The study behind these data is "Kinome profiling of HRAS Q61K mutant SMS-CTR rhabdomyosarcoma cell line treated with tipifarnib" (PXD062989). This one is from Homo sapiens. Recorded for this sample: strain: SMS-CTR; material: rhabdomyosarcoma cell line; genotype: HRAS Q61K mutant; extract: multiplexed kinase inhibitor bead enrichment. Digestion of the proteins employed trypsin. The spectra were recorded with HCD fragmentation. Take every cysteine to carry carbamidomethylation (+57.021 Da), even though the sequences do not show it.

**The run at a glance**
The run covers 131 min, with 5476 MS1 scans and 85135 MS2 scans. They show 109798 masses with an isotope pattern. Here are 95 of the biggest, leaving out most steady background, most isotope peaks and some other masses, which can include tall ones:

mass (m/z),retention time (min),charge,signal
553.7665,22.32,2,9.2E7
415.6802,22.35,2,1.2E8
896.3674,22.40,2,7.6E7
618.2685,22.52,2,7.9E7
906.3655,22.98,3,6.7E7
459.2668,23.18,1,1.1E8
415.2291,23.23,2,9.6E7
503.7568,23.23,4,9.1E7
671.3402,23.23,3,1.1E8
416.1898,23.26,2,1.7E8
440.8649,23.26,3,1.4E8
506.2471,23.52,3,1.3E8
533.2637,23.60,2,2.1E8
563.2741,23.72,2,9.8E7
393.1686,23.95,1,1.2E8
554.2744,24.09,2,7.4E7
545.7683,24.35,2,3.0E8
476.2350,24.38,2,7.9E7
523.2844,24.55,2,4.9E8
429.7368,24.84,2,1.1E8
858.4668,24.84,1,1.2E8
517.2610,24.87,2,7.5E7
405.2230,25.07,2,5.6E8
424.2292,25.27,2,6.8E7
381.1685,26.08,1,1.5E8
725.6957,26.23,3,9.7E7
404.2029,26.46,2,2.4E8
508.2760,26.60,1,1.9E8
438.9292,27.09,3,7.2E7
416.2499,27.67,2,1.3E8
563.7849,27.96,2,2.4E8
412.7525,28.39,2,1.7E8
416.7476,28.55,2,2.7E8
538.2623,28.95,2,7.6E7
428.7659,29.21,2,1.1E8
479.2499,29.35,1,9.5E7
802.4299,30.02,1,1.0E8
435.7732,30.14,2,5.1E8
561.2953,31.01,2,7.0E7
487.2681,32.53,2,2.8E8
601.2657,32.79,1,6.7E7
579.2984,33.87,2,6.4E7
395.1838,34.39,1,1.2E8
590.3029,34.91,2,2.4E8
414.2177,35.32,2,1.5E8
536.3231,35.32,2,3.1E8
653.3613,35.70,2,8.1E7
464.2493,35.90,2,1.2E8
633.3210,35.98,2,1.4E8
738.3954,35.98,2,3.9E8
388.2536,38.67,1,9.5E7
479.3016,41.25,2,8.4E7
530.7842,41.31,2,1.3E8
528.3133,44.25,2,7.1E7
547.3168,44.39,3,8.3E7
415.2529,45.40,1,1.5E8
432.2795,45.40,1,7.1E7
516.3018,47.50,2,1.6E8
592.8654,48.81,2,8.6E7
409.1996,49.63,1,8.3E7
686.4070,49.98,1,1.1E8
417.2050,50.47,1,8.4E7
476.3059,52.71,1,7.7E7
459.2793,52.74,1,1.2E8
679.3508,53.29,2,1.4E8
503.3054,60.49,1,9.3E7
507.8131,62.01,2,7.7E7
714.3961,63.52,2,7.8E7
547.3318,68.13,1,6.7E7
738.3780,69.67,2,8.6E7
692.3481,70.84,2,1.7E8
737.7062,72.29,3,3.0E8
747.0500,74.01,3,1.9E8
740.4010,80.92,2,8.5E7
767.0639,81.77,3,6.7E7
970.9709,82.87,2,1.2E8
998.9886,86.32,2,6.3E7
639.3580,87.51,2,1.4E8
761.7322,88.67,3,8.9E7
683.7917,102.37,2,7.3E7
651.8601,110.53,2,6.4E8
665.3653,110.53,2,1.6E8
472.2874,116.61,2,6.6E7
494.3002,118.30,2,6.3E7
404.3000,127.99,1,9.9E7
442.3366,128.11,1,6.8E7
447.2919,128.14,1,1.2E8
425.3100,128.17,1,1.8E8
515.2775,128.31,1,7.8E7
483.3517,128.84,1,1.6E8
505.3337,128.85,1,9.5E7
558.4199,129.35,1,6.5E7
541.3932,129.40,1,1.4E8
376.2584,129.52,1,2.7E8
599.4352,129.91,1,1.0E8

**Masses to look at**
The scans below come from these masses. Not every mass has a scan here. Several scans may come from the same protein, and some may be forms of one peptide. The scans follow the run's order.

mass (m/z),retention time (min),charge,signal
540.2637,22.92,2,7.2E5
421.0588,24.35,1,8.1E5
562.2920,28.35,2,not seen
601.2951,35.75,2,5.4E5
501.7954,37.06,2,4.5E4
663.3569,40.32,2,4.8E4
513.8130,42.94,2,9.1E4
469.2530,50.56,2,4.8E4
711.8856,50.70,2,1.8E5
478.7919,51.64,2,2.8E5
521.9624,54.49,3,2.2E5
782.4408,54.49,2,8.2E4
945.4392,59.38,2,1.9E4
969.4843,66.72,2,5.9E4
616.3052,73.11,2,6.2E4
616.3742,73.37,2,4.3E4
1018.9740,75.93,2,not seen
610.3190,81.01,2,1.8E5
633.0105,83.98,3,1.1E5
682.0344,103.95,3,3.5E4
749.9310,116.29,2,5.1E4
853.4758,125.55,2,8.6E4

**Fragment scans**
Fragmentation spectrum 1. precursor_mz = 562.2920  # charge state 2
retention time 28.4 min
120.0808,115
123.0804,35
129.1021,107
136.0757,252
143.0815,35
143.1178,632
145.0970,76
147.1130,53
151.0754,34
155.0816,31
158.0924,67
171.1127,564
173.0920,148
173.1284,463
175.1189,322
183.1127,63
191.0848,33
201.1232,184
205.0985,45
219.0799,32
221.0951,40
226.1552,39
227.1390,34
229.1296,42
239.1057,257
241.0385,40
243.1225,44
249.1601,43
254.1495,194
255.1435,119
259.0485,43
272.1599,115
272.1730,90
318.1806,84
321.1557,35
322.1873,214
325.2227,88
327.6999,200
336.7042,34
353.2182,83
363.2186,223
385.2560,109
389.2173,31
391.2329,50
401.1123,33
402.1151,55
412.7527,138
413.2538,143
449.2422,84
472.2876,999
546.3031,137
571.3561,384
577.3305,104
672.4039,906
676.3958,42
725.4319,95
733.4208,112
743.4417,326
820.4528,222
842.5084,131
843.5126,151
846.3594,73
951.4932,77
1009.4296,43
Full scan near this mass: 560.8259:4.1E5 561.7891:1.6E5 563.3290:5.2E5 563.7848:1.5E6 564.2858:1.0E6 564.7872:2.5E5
Putative peptide: ATMSGVTTSLR
Certainty: 0.90
Close rivals: none found
From: Tubulin beta-3 chain (TUBB3, Q13509) (or a close relative)
Identified fragments:
ion	m/z
a2	145.0970
b2-H2O	155.0816
y1-NH3	158.0924
b2	173.0920
y1	175.1189
y5	577.3305
y6	676.3958
y7	733.4208
y8	820.4528
y9	951.4932

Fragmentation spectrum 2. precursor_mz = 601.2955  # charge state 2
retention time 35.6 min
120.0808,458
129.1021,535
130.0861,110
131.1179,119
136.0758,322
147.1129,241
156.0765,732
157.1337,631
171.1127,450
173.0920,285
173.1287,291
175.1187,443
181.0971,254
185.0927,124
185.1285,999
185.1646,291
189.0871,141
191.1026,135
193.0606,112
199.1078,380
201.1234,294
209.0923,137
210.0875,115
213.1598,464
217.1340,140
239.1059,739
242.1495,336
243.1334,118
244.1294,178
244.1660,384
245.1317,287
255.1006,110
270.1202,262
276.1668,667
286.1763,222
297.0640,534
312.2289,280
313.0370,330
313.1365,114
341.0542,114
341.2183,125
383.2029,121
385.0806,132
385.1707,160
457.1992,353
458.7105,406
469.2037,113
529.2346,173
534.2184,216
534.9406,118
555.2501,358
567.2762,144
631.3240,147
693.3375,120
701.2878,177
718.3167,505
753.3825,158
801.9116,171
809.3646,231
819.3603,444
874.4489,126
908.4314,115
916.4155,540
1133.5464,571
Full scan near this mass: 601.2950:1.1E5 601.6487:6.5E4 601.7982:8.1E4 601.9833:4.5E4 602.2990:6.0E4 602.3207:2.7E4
Putative peptide: LATPTYGDLNH
Certainty: 0.99
Close rivals: none found
From: Tubulin beta-3 chain (TUBB3, Q13509)
Identified fragments:
ion	m/z
imm(Y)	136.0758
y1	156.0765
a2	157.1337
b2	185.1285
y2	270.1202
b3	286.1763
y3	383.2029
y8^2	458.7105
internal PTYGD	534.2184
y5	555.2501
y6-NH3	701.2878
y6	718.3167
y7	819.3603
y8	916.4155

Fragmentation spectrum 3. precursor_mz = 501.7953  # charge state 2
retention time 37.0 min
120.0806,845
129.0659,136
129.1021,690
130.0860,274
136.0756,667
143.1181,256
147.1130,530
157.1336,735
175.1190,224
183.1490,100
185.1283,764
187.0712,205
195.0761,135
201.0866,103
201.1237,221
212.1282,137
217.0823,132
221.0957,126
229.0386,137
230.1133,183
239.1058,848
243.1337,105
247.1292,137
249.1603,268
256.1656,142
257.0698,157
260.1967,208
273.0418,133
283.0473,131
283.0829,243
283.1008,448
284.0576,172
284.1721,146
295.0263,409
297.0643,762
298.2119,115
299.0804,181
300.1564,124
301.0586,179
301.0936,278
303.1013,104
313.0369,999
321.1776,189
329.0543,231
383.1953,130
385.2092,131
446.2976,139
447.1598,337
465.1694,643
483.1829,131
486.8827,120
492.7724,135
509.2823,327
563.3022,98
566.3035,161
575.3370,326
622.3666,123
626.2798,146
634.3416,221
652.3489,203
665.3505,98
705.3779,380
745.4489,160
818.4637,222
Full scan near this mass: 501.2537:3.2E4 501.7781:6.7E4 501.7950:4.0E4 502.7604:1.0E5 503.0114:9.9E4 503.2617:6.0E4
Putative peptide: LALAAEISSK
Certainty: 0.99
Close rivals: none found
From: Delta(3,5)-Delta(2,4)-dienoyl-CoA isomerase, mitochondrial (ECH1, Q13011)
Identified fragments:
ion	m/z
y1-H2O	129.1021
y1-NH3	130.0860
y1	147.1130
a2	157.1336
b2	185.1283
internal ALA	256.1656
b3	298.2119
y3	321.1776
internal LAAE	385.2092
y5	563.3022
y6	634.3416
y7	705.3779
y8	818.4637

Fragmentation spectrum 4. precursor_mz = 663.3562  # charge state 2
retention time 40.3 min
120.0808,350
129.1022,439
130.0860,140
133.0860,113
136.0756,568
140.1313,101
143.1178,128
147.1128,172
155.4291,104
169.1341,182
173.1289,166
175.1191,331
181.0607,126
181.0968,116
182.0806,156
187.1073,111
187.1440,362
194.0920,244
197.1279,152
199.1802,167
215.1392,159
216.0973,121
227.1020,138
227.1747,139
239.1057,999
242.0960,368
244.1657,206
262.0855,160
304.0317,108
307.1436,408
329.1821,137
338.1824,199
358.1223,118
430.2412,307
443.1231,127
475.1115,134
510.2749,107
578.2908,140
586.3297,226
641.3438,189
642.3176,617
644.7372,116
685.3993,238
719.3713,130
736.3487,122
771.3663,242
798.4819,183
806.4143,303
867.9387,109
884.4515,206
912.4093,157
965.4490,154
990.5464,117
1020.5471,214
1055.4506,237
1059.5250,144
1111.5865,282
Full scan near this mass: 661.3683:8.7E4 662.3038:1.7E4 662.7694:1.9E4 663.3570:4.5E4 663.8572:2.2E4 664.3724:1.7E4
Putative peptide: LTGGLIEPDTPGR
Certainty: 0.99
Close rivals: none found
From: Plectin (PLEC, Q15149)
Identified fragments:
ion	m/z
y1	175.1191
a2	187.1440
b2-H2O	197.1279
b2	215.1392
internal TGG	216.0973
a3	244.1657
b4	329.1821
y4	430.2412
y6	642.3176
y7	771.3663
y8	884.4515
y11	1111.5865

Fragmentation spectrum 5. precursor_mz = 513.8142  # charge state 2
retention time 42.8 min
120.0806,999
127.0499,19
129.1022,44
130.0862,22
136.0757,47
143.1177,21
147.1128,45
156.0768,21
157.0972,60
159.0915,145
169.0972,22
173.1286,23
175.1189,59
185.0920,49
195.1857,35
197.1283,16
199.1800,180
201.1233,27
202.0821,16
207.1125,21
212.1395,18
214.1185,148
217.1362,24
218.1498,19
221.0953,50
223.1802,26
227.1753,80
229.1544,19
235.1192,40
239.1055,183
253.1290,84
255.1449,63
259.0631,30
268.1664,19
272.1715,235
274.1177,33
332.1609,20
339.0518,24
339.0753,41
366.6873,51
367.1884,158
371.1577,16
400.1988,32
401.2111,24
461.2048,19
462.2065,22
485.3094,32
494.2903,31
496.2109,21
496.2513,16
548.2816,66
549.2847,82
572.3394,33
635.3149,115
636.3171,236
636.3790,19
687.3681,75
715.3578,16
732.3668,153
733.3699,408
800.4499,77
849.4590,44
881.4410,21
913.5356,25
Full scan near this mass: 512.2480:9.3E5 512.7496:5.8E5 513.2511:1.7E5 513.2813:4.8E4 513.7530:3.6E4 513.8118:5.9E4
Putative peptide: LLLDSPAVAK
Certainty: 0.90
Close rivals: none found
From: Oxysterol-binding protein-related protein 3 (OSBPL3, Q9H4L5)
Identified fragments:
ion	m/z
y1-H2O	129.1022
y1-NH3	130.0862
y1	147.1128
a2	199.1800
y2-NH3	201.1233
y2	218.1498
b2	227.1753
y5	485.3094
y6	572.3394
y7	687.3681
y8	800.4499
y9	913.5356

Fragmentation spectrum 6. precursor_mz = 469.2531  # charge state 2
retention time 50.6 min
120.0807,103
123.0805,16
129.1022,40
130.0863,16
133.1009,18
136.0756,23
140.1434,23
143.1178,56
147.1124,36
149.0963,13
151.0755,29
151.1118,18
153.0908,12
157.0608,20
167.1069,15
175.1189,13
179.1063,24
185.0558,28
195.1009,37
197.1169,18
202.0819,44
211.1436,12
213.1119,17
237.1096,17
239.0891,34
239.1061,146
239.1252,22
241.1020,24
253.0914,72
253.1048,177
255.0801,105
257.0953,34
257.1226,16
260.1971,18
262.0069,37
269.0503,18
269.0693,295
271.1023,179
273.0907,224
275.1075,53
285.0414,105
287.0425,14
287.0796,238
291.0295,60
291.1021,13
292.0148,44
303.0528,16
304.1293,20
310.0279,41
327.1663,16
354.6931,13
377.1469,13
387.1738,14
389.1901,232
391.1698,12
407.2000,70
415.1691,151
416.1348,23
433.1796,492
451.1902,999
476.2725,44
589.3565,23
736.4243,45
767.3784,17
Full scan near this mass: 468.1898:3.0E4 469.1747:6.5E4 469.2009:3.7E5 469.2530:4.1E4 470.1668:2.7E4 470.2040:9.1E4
Putative peptide: SNFLDTLK
Certainty: 0.80
Close rivals: none found
From: CCR4-NOT transcription complex subunit 1 (CNOT1, A5YKK6), if the peptide is right
Identified fragments:
ion	m/z
imm(F)	120.0807
y1-H2O	129.1022
y1-NH3	130.0863
y1	147.1124
b2-NH3	185.0558
b2	202.0819
y2	260.1971
y4	476.2725
y5	589.3565
y6	736.4243

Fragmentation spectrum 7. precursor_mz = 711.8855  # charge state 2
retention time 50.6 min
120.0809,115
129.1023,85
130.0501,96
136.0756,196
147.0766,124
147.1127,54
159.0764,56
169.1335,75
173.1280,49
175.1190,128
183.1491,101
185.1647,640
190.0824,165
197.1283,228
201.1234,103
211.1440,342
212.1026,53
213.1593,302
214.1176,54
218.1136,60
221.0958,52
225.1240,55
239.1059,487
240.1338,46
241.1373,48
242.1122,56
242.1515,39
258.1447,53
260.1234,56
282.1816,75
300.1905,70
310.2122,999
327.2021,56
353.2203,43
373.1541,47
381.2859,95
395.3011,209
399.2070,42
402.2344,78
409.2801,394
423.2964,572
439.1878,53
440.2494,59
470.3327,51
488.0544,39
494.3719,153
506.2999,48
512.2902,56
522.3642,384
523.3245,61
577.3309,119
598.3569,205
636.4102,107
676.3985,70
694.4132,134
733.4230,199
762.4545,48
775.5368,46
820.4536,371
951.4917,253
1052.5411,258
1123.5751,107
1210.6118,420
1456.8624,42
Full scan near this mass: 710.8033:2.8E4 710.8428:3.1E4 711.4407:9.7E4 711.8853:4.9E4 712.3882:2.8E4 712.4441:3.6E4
Against scan 1, this peptide measures about 299.19 Da heavier. Shared peaks include that scan's y1, y5, y6, y7, y8 and y9.
Putative peptide: LVSATMSGVTTSLR
Certainty: 0.99
Close rivals: none found
From: Tubulin beta-3 chain (TUBB3, Q13509) (or a close relative)
Identified fragments:
ion	m/z
y1	175.1190
a2	185.1647
b2	213.1593
internal VSA-H2O	240.1338
internal SAT-H2O	242.1122
internal VSA	258.1447
internal SAT	260.1234
b3-H2O	282.1816
b3	300.1905
b4-H2O	353.2203
y5	577.3309
y6	676.3985
y7	733.4230
y8	820.4536
y9	951.4917
y10	1052.5411
y11	1123.5751
y12	1210.6118

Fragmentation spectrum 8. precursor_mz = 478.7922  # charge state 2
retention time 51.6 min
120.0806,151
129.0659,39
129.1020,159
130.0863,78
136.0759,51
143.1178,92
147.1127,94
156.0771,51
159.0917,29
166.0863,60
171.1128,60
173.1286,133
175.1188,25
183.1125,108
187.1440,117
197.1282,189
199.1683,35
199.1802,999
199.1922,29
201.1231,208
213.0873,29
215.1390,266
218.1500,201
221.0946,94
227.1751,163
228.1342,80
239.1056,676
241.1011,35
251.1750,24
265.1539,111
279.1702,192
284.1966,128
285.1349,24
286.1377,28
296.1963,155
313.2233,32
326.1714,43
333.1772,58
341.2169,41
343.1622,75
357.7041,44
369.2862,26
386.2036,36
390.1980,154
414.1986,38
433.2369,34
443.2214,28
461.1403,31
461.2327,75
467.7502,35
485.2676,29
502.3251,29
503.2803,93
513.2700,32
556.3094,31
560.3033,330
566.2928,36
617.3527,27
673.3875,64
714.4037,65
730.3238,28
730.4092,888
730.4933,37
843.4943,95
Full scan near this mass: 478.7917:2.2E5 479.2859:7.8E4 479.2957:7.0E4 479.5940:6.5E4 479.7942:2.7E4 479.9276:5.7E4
Putative peptide: LIGLGLGDAK
Certainty: 0.99
Close rivals: none found
From: Diphthine methyl ester synthase (DPH5, Q9H2P9)
Identified fragments:
ion	m/z
y1-H2O	129.1020
y1-NH3	130.0863
internal IG-CO	143.1178
y1	147.1127
internal IG	171.1128
a2	199.1802
y2-NH3	201.1231
y2	218.1500
b2	227.1751
internal GLG	228.1342
b3	284.1966
internal LGD	286.1377
y3	333.1772
internal IGLG	341.2169
internal GLGD	343.1622
y4	390.1980
y5-H2O	485.2676
y5	503.2803
y6	560.3033
y7	673.3875
y8	730.4092
y9	843.4943

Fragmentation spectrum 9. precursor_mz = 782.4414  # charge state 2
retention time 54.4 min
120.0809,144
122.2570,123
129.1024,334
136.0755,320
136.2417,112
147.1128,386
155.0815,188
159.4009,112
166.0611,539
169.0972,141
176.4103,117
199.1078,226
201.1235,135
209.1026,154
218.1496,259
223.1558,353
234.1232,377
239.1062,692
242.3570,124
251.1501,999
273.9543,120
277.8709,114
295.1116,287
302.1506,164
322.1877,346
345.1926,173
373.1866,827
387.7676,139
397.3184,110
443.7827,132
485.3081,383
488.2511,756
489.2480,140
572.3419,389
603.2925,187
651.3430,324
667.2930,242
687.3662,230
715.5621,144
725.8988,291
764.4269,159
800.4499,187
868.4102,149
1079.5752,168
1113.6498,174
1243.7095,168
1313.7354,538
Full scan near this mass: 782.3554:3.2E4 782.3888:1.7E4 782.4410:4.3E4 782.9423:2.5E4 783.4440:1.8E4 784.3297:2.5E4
Against scan 5, the neutral mass is about 537.25 Da heavier. The peaks in common include that scan's y1, y2, y5, y6, y7 and y8. Moved by the same mass: scan 5's b2 to 764.4269 (b7 here).
Putative peptide: IHAESLLLDSPAVAK
Certainty: 0.99
Close rivals: none found
From: Oxysterol-binding protein-related protein 3 (OSBPL3, Q9H4L5)
Identified fragments:
ion	m/z
y1-H2O	129.1024
y1	147.1128
internal PA	169.0972
y2-NH3	201.1235
internal HA	209.1026
y2	218.1496
a2	223.1558
b2	251.1501
b3	322.1877
y5	485.3081
y6	572.3419
b6	651.3430
y7	687.3662
y14^2	725.8988
b7	764.4269
y8	800.4499
b10	1079.5752
y11	1113.6498
y13	1313.7354

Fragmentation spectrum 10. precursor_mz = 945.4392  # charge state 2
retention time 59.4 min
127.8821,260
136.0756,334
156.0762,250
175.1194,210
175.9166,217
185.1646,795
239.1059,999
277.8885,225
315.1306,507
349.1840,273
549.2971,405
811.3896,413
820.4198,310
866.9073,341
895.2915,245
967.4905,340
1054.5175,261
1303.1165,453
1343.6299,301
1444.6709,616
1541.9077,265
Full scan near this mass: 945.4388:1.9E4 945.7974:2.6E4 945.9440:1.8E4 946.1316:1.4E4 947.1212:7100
Putative peptide: SGSTITDSSSGVFDSISSR
Certainty: 0.90
Close rivals: none found
From: Oxysterol-binding protein-related protein 3 (OSBPL3, Q9H4L5)
Identified fragments:
ion	m/z
y1	175.1194
b4-H2O	315.1306
y3	349.1840
y5	549.2971
y7	811.3896
y9	967.4905
y10	1054.5175
y13	1343.6299
y14	1444.6709

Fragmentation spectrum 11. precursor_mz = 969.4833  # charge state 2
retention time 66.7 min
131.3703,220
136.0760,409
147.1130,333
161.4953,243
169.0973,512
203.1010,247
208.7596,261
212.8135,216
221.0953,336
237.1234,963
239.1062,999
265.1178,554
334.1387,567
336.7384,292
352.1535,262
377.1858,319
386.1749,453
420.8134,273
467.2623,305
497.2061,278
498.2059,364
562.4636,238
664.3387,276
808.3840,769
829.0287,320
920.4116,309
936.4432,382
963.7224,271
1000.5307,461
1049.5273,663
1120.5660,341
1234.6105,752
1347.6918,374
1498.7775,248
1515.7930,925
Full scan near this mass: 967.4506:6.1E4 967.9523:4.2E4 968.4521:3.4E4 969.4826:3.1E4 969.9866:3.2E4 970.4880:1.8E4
Putative peptide: TYSAPAINAIQGGSFESPK
Certainty: 0.99
Close rivals: none found
From: Oxysterol-binding protein-related protein 3 (OSBPL3, Q9H4L5)
Identified fragments:
ion	m/z
imm(Y)	136.0760
y1	147.1130
internal AP	169.0973
a2	237.1234
b2	265.1178
b3-H2O	334.1387
b3	352.1535
internal PAINA	467.2623
y8	808.3840
y9	936.4432
y10	1049.5273
y11	1120.5660
y12	1234.6105
y13	1347.6918
y15	1515.7930

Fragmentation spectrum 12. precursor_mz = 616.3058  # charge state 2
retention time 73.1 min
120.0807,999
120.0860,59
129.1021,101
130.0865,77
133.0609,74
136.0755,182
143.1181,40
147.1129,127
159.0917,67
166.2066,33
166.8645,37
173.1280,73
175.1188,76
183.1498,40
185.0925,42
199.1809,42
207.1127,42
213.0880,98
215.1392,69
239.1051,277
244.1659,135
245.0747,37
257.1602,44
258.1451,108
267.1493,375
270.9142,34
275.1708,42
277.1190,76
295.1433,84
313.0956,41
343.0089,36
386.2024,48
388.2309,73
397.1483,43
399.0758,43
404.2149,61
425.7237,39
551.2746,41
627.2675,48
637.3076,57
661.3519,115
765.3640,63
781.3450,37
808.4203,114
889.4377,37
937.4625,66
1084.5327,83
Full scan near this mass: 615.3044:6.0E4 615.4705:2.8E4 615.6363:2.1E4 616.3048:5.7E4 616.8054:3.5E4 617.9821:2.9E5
Putative peptide: FFEFGSLEQK
Certainty: 0.99
Close rivals: none found
From: Pumilio homolog 1 (PUM1, Q14671)
Identified fragments:
ion	m/z
imm(F)	120.0807
y1-H2O	129.1021
y1-NH3	130.0865
y1	147.1129
y2-H2O	257.1602
y2-NH3	258.1451
a2	267.1493
y2	275.1708
internal FE	277.1190
b2	295.1433
y3-H2O	386.2024
y3	404.2149
y6	661.3519
y7	808.4203
y8	937.4625
y9	1084.5327

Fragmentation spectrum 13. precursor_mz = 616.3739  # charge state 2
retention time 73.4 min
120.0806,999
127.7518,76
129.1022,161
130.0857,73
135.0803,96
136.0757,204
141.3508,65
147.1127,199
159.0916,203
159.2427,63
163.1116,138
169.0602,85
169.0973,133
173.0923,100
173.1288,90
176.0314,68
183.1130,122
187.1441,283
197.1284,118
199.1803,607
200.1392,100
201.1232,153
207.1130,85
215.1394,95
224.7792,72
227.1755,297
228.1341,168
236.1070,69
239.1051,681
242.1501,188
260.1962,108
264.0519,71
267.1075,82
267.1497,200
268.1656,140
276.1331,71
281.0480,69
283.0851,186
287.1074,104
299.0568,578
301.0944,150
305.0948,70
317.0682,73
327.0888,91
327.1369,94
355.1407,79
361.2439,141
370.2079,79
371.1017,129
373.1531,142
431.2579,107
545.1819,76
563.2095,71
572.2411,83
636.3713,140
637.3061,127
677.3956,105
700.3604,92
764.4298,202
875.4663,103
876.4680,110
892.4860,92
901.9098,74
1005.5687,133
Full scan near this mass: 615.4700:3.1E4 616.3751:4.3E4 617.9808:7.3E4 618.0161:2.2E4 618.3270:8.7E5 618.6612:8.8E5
Putative peptide: LLLQQFQTLK
Certainty: 0.99
Close rivals: none found
From: GRB10-interacting GYF protein 2 (GIGYF2, Q6Y7W6)
Identified fragments:
ion	m/z
imm(F)	120.0806
y1-H2O	129.1022
y1-NH3	130.0857
y1	147.1127
a2	199.1803
b2	227.1755
y2	260.1962
y3	361.2439
internal LQQ	370.2079
y5	636.3713
y6	764.4298
y7-NH3	875.4663
y7-NH3 13C	876.4680
y7	892.4860
y8	1005.5687

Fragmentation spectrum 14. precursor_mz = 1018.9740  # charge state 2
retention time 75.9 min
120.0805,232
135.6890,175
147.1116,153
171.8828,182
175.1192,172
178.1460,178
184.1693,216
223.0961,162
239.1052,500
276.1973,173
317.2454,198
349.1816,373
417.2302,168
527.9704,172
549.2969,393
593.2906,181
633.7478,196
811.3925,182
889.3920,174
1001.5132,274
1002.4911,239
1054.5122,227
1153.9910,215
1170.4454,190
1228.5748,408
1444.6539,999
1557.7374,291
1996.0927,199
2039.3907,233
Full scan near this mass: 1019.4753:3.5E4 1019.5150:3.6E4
Against scan 10, this peptide measures about 147.07 Da heavier. Shared peaks include that scan's y1, y3, y5, y7, y10 and y14.
Putative peptide: FSGSTITDSSSGVFDSISSR
Certainty: 0.90
Close rivals: none found
From: Oxysterol-binding protein-related protein 3 (OSBPL3, Q9H4L5)
Identified fragments:
ion	m/z
imm(F)	120.0805
y1	175.1192
y3	349.1816
y5	549.2969
b6	593.2906
y7	811.3925
y10	1054.5122
y12	1228.5748
y14	1444.6539
y15	1557.7374

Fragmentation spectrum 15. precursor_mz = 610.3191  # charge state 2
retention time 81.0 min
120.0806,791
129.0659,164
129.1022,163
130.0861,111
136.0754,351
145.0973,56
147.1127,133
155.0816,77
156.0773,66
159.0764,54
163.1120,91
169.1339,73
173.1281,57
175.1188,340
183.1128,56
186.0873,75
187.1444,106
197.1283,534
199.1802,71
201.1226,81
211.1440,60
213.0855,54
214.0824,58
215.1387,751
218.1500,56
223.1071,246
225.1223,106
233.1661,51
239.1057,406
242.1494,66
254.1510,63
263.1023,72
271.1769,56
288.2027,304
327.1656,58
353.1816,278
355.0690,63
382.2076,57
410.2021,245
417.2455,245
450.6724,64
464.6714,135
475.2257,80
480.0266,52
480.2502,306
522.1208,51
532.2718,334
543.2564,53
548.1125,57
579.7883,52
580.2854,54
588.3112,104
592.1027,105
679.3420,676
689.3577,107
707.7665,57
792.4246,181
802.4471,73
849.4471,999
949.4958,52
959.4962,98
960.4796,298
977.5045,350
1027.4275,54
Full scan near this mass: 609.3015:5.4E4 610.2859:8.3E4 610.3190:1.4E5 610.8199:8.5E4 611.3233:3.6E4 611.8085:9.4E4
Putative peptide: EIQGLFDELR
Certainty: 0.99
Close rivals: none found
From: Mitogen-activated protein kinase kinase kinase 11 (MAP3K11, Q16584)
Identified fragments:
ion	m/z
imm(F)	120.0806
y1	175.1188
internal QG	186.0873
a2	215.1387
b2-H2O	225.1223
internal IQ	242.1494
internal FD	263.1023
y2-NH3	271.1769
y2	288.2027
b3-H2O	353.1816
b4-H2O	410.2021
y3	417.2455
y8-H2O^2	480.2502
y4	532.2718
y5	679.3420
y6	792.4246
y7	849.4471
y8-H2O	959.4962
y8-NH3	960.4796
y8	977.5045

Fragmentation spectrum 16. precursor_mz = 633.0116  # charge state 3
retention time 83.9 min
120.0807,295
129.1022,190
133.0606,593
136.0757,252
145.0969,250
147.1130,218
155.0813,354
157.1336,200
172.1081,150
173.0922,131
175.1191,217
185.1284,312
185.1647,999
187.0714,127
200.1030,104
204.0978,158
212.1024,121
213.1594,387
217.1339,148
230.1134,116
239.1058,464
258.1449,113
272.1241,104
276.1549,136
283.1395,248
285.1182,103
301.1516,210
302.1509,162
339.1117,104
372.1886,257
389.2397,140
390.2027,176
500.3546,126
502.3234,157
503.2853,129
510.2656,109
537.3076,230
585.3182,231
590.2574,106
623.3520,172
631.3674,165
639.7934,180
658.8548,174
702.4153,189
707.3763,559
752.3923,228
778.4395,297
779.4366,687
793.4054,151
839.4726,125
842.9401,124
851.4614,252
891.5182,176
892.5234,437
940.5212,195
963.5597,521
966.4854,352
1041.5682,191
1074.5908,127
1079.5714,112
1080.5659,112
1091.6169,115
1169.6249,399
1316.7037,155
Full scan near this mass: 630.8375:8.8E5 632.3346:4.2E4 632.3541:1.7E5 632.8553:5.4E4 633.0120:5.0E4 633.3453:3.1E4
Putative peptide: LVVGDPFGATTHSDLVLR
Certainty: 0.99
Close rivals: none found
From: Diphthine methyl ester synthase (DPH5, Q9H2P9)
Identified fragments:
ion	m/z
imm(F)	120.0807
y1	175.1191
a2	185.1647
internal GAT-H2O	212.1024
b2	213.1594
internal GAT	230.1134
internal VGD	272.1241
internal PFG	302.1509
y4	500.3546
y11^2	585.3182
y12^2	658.8548
y6	702.4153
y13^2	707.3763
y15^2	793.4054
y7	839.4726
y16^2	842.9401
y8	940.5212
y9	1041.5682
y11	1169.6249
y12	1316.7037

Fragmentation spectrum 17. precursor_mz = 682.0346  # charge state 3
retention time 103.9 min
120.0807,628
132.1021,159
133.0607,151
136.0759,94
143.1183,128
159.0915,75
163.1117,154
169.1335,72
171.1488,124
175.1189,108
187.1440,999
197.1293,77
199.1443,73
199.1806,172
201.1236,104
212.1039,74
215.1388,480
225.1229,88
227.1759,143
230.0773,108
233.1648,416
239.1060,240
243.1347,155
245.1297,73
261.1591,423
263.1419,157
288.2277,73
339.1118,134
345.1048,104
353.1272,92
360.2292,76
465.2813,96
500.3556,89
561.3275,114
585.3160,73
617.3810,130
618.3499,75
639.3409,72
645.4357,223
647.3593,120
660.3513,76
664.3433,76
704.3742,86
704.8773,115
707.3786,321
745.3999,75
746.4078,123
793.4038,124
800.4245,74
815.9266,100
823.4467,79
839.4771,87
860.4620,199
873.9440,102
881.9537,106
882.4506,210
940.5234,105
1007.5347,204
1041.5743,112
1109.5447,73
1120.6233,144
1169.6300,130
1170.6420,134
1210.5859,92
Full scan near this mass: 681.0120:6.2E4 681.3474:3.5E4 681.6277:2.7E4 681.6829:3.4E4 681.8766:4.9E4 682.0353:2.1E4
Compared with scan 16, this peptide measures about 147.07 Da heavier. The peaks in common include scan 16's y4, y7, y8, y9, y11, y11^2, y13^2 and y15^2. Shifted by that mass: that scan's b2 to 360.2292 (b3 here).
Putative peptide: FLVVGDPFGATTHSDLVLR
Certainty: 0.99
Close rivals: none found
From: Diphthine methyl ester synthase (DPH5, Q9H2P9)
Identified fragments:
ion	m/z
imm(F)	120.0807
y1	175.1189
a2	233.1648
b2	261.1591
b3	360.2292
y4	500.3556
y11^2	585.3160
y13^2	707.3786
y15^2	793.4038
y7	839.4771
y8	940.5234
y9	1041.5743
y11	1169.6300
y11 13C	1170.6420

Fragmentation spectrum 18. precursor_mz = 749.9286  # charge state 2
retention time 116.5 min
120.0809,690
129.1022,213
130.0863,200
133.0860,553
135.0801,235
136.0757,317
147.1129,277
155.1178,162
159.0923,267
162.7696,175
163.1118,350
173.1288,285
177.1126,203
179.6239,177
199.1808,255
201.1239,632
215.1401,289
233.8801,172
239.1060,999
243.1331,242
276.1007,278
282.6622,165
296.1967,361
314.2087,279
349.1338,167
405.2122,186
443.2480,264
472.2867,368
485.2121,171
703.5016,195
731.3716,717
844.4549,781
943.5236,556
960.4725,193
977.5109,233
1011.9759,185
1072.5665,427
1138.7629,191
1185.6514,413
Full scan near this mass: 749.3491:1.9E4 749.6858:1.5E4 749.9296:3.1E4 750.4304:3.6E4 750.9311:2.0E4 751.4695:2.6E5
Putative peptide: ISLLEVLSGDSLPR
Certainty: 0.99
Close rivals: none found
From: Plectin (PLEC, Q15149)
Identified fragments:
ion	m/z
a2	173.1288
b2	201.1239
b3-H2O	296.1967
b3	314.2087
internal SLLE	443.2480
y4	472.2867
y7	731.3716
y8	844.4549
y9	943.5236
y10	1072.5665
y11	1185.6514

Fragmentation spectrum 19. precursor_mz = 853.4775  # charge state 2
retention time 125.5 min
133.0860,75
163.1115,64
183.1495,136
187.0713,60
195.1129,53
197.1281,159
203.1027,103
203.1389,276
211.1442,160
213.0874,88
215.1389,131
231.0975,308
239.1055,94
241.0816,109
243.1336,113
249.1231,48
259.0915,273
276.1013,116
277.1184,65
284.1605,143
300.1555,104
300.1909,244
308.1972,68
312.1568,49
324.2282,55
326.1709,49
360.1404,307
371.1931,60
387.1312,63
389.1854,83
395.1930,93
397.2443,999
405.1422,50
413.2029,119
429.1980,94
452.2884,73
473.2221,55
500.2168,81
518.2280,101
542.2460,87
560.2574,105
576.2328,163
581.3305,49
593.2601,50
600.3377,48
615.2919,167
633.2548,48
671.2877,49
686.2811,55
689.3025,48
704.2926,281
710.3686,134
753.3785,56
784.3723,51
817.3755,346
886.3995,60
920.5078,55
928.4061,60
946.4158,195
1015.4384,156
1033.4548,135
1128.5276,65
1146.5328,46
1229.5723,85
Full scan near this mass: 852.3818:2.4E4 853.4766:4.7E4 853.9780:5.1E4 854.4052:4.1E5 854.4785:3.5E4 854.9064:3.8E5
Putative peptide: EFLPILQEEPLPPLA
Certainty: 0.60
Close rivals: none found
From: GRB10-interacting GYF protein 2 (GIGYF2, Q6Y7W6), if the peptide is right
Identified fragments:
ion	m/z
y2	203.1389
a2	249.1231
b2	277.1184
y3	300.1909
internal PLP	308.1972
internal LPI	324.2282
internal LQE	371.1931
y4	397.2443
internal PILQ	452.2884
internal PILQE	581.3305
b5	600.3377
internal PILQEE	710.3686

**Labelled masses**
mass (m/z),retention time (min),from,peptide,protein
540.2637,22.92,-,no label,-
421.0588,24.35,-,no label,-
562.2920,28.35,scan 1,ATMSGVTTSLR,TUBB3 (or a close relative)
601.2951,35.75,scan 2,LATPTYGDLNH,TUBB3
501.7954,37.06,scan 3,LALAAEISSK,ECH1
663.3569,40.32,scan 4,LTGGLIEPDTPGR,PLEC
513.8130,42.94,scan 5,LLLDSPAVAK,OSBPL3
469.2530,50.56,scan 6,SNFLDTLK (uncertain),"CNOT1, if the peptide is right"
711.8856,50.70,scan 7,LVSATMSGVTTSLR,TUBB3 (or a close relative)
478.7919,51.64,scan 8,LIGLGLGDAK,DPH5
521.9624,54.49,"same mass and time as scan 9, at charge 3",IHAESLLLDSPAVAK,OSBPL3
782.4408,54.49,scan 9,IHAESLLLDSPAVAK,OSBPL3
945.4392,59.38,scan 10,SGSTITDSSSGVFDSISSR,OSBPL3
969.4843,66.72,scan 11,TYSAPAINAIQGGSFESPK,OSBPL3
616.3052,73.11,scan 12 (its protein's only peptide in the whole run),FFEFGSLEQK,PUM1 (rests on one peptide)
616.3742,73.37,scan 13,LLLQQFQTLK,GIGYF2
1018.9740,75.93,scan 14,FSGSTITDSSSGVFDSISSR,OSBPL3
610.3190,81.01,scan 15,EIQGLFDELR,MAP3K11
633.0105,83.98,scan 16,LVVGDPFGATTHSDLVLR,DPH5
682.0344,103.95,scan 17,FLVVGDPFGATTHSDLVLR,DPH5
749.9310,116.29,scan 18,ISLLEVLSGDSLPR,PLEC
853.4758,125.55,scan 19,EFLPILQEEPLPPLA (uncertain),"GIGYF2, if the peptide is right"

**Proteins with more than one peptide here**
- Scans 1, 2 and 7: 3 peptides of Tubulin beta-3 chain (TUBB3, Q13509). These scans cover residues 217-241 of its 450 residues. 2 of the peptides could also come from a close relative.
- Scans 4 and 18: 2 peptides of Plectin (PLEC, Q15149). These scans cover residues 214-227 and 4530-4542 of its 4684 residues.
- Scans 5, 9, 10, 11 and 14: 5 peptides of Oxysterol-binding protein-related protein 3 (OSBPL3, Q9H4L5). These scans cover residues 163-182, 249-267 and 401-415 of its 887 residues.
- Scans 8, 16 and 17: 3 peptides of Diphthine methyl ester synthase (DPH5, Q9H2P9). These scans cover residues 4-13 and 79-97 of its 285 residues.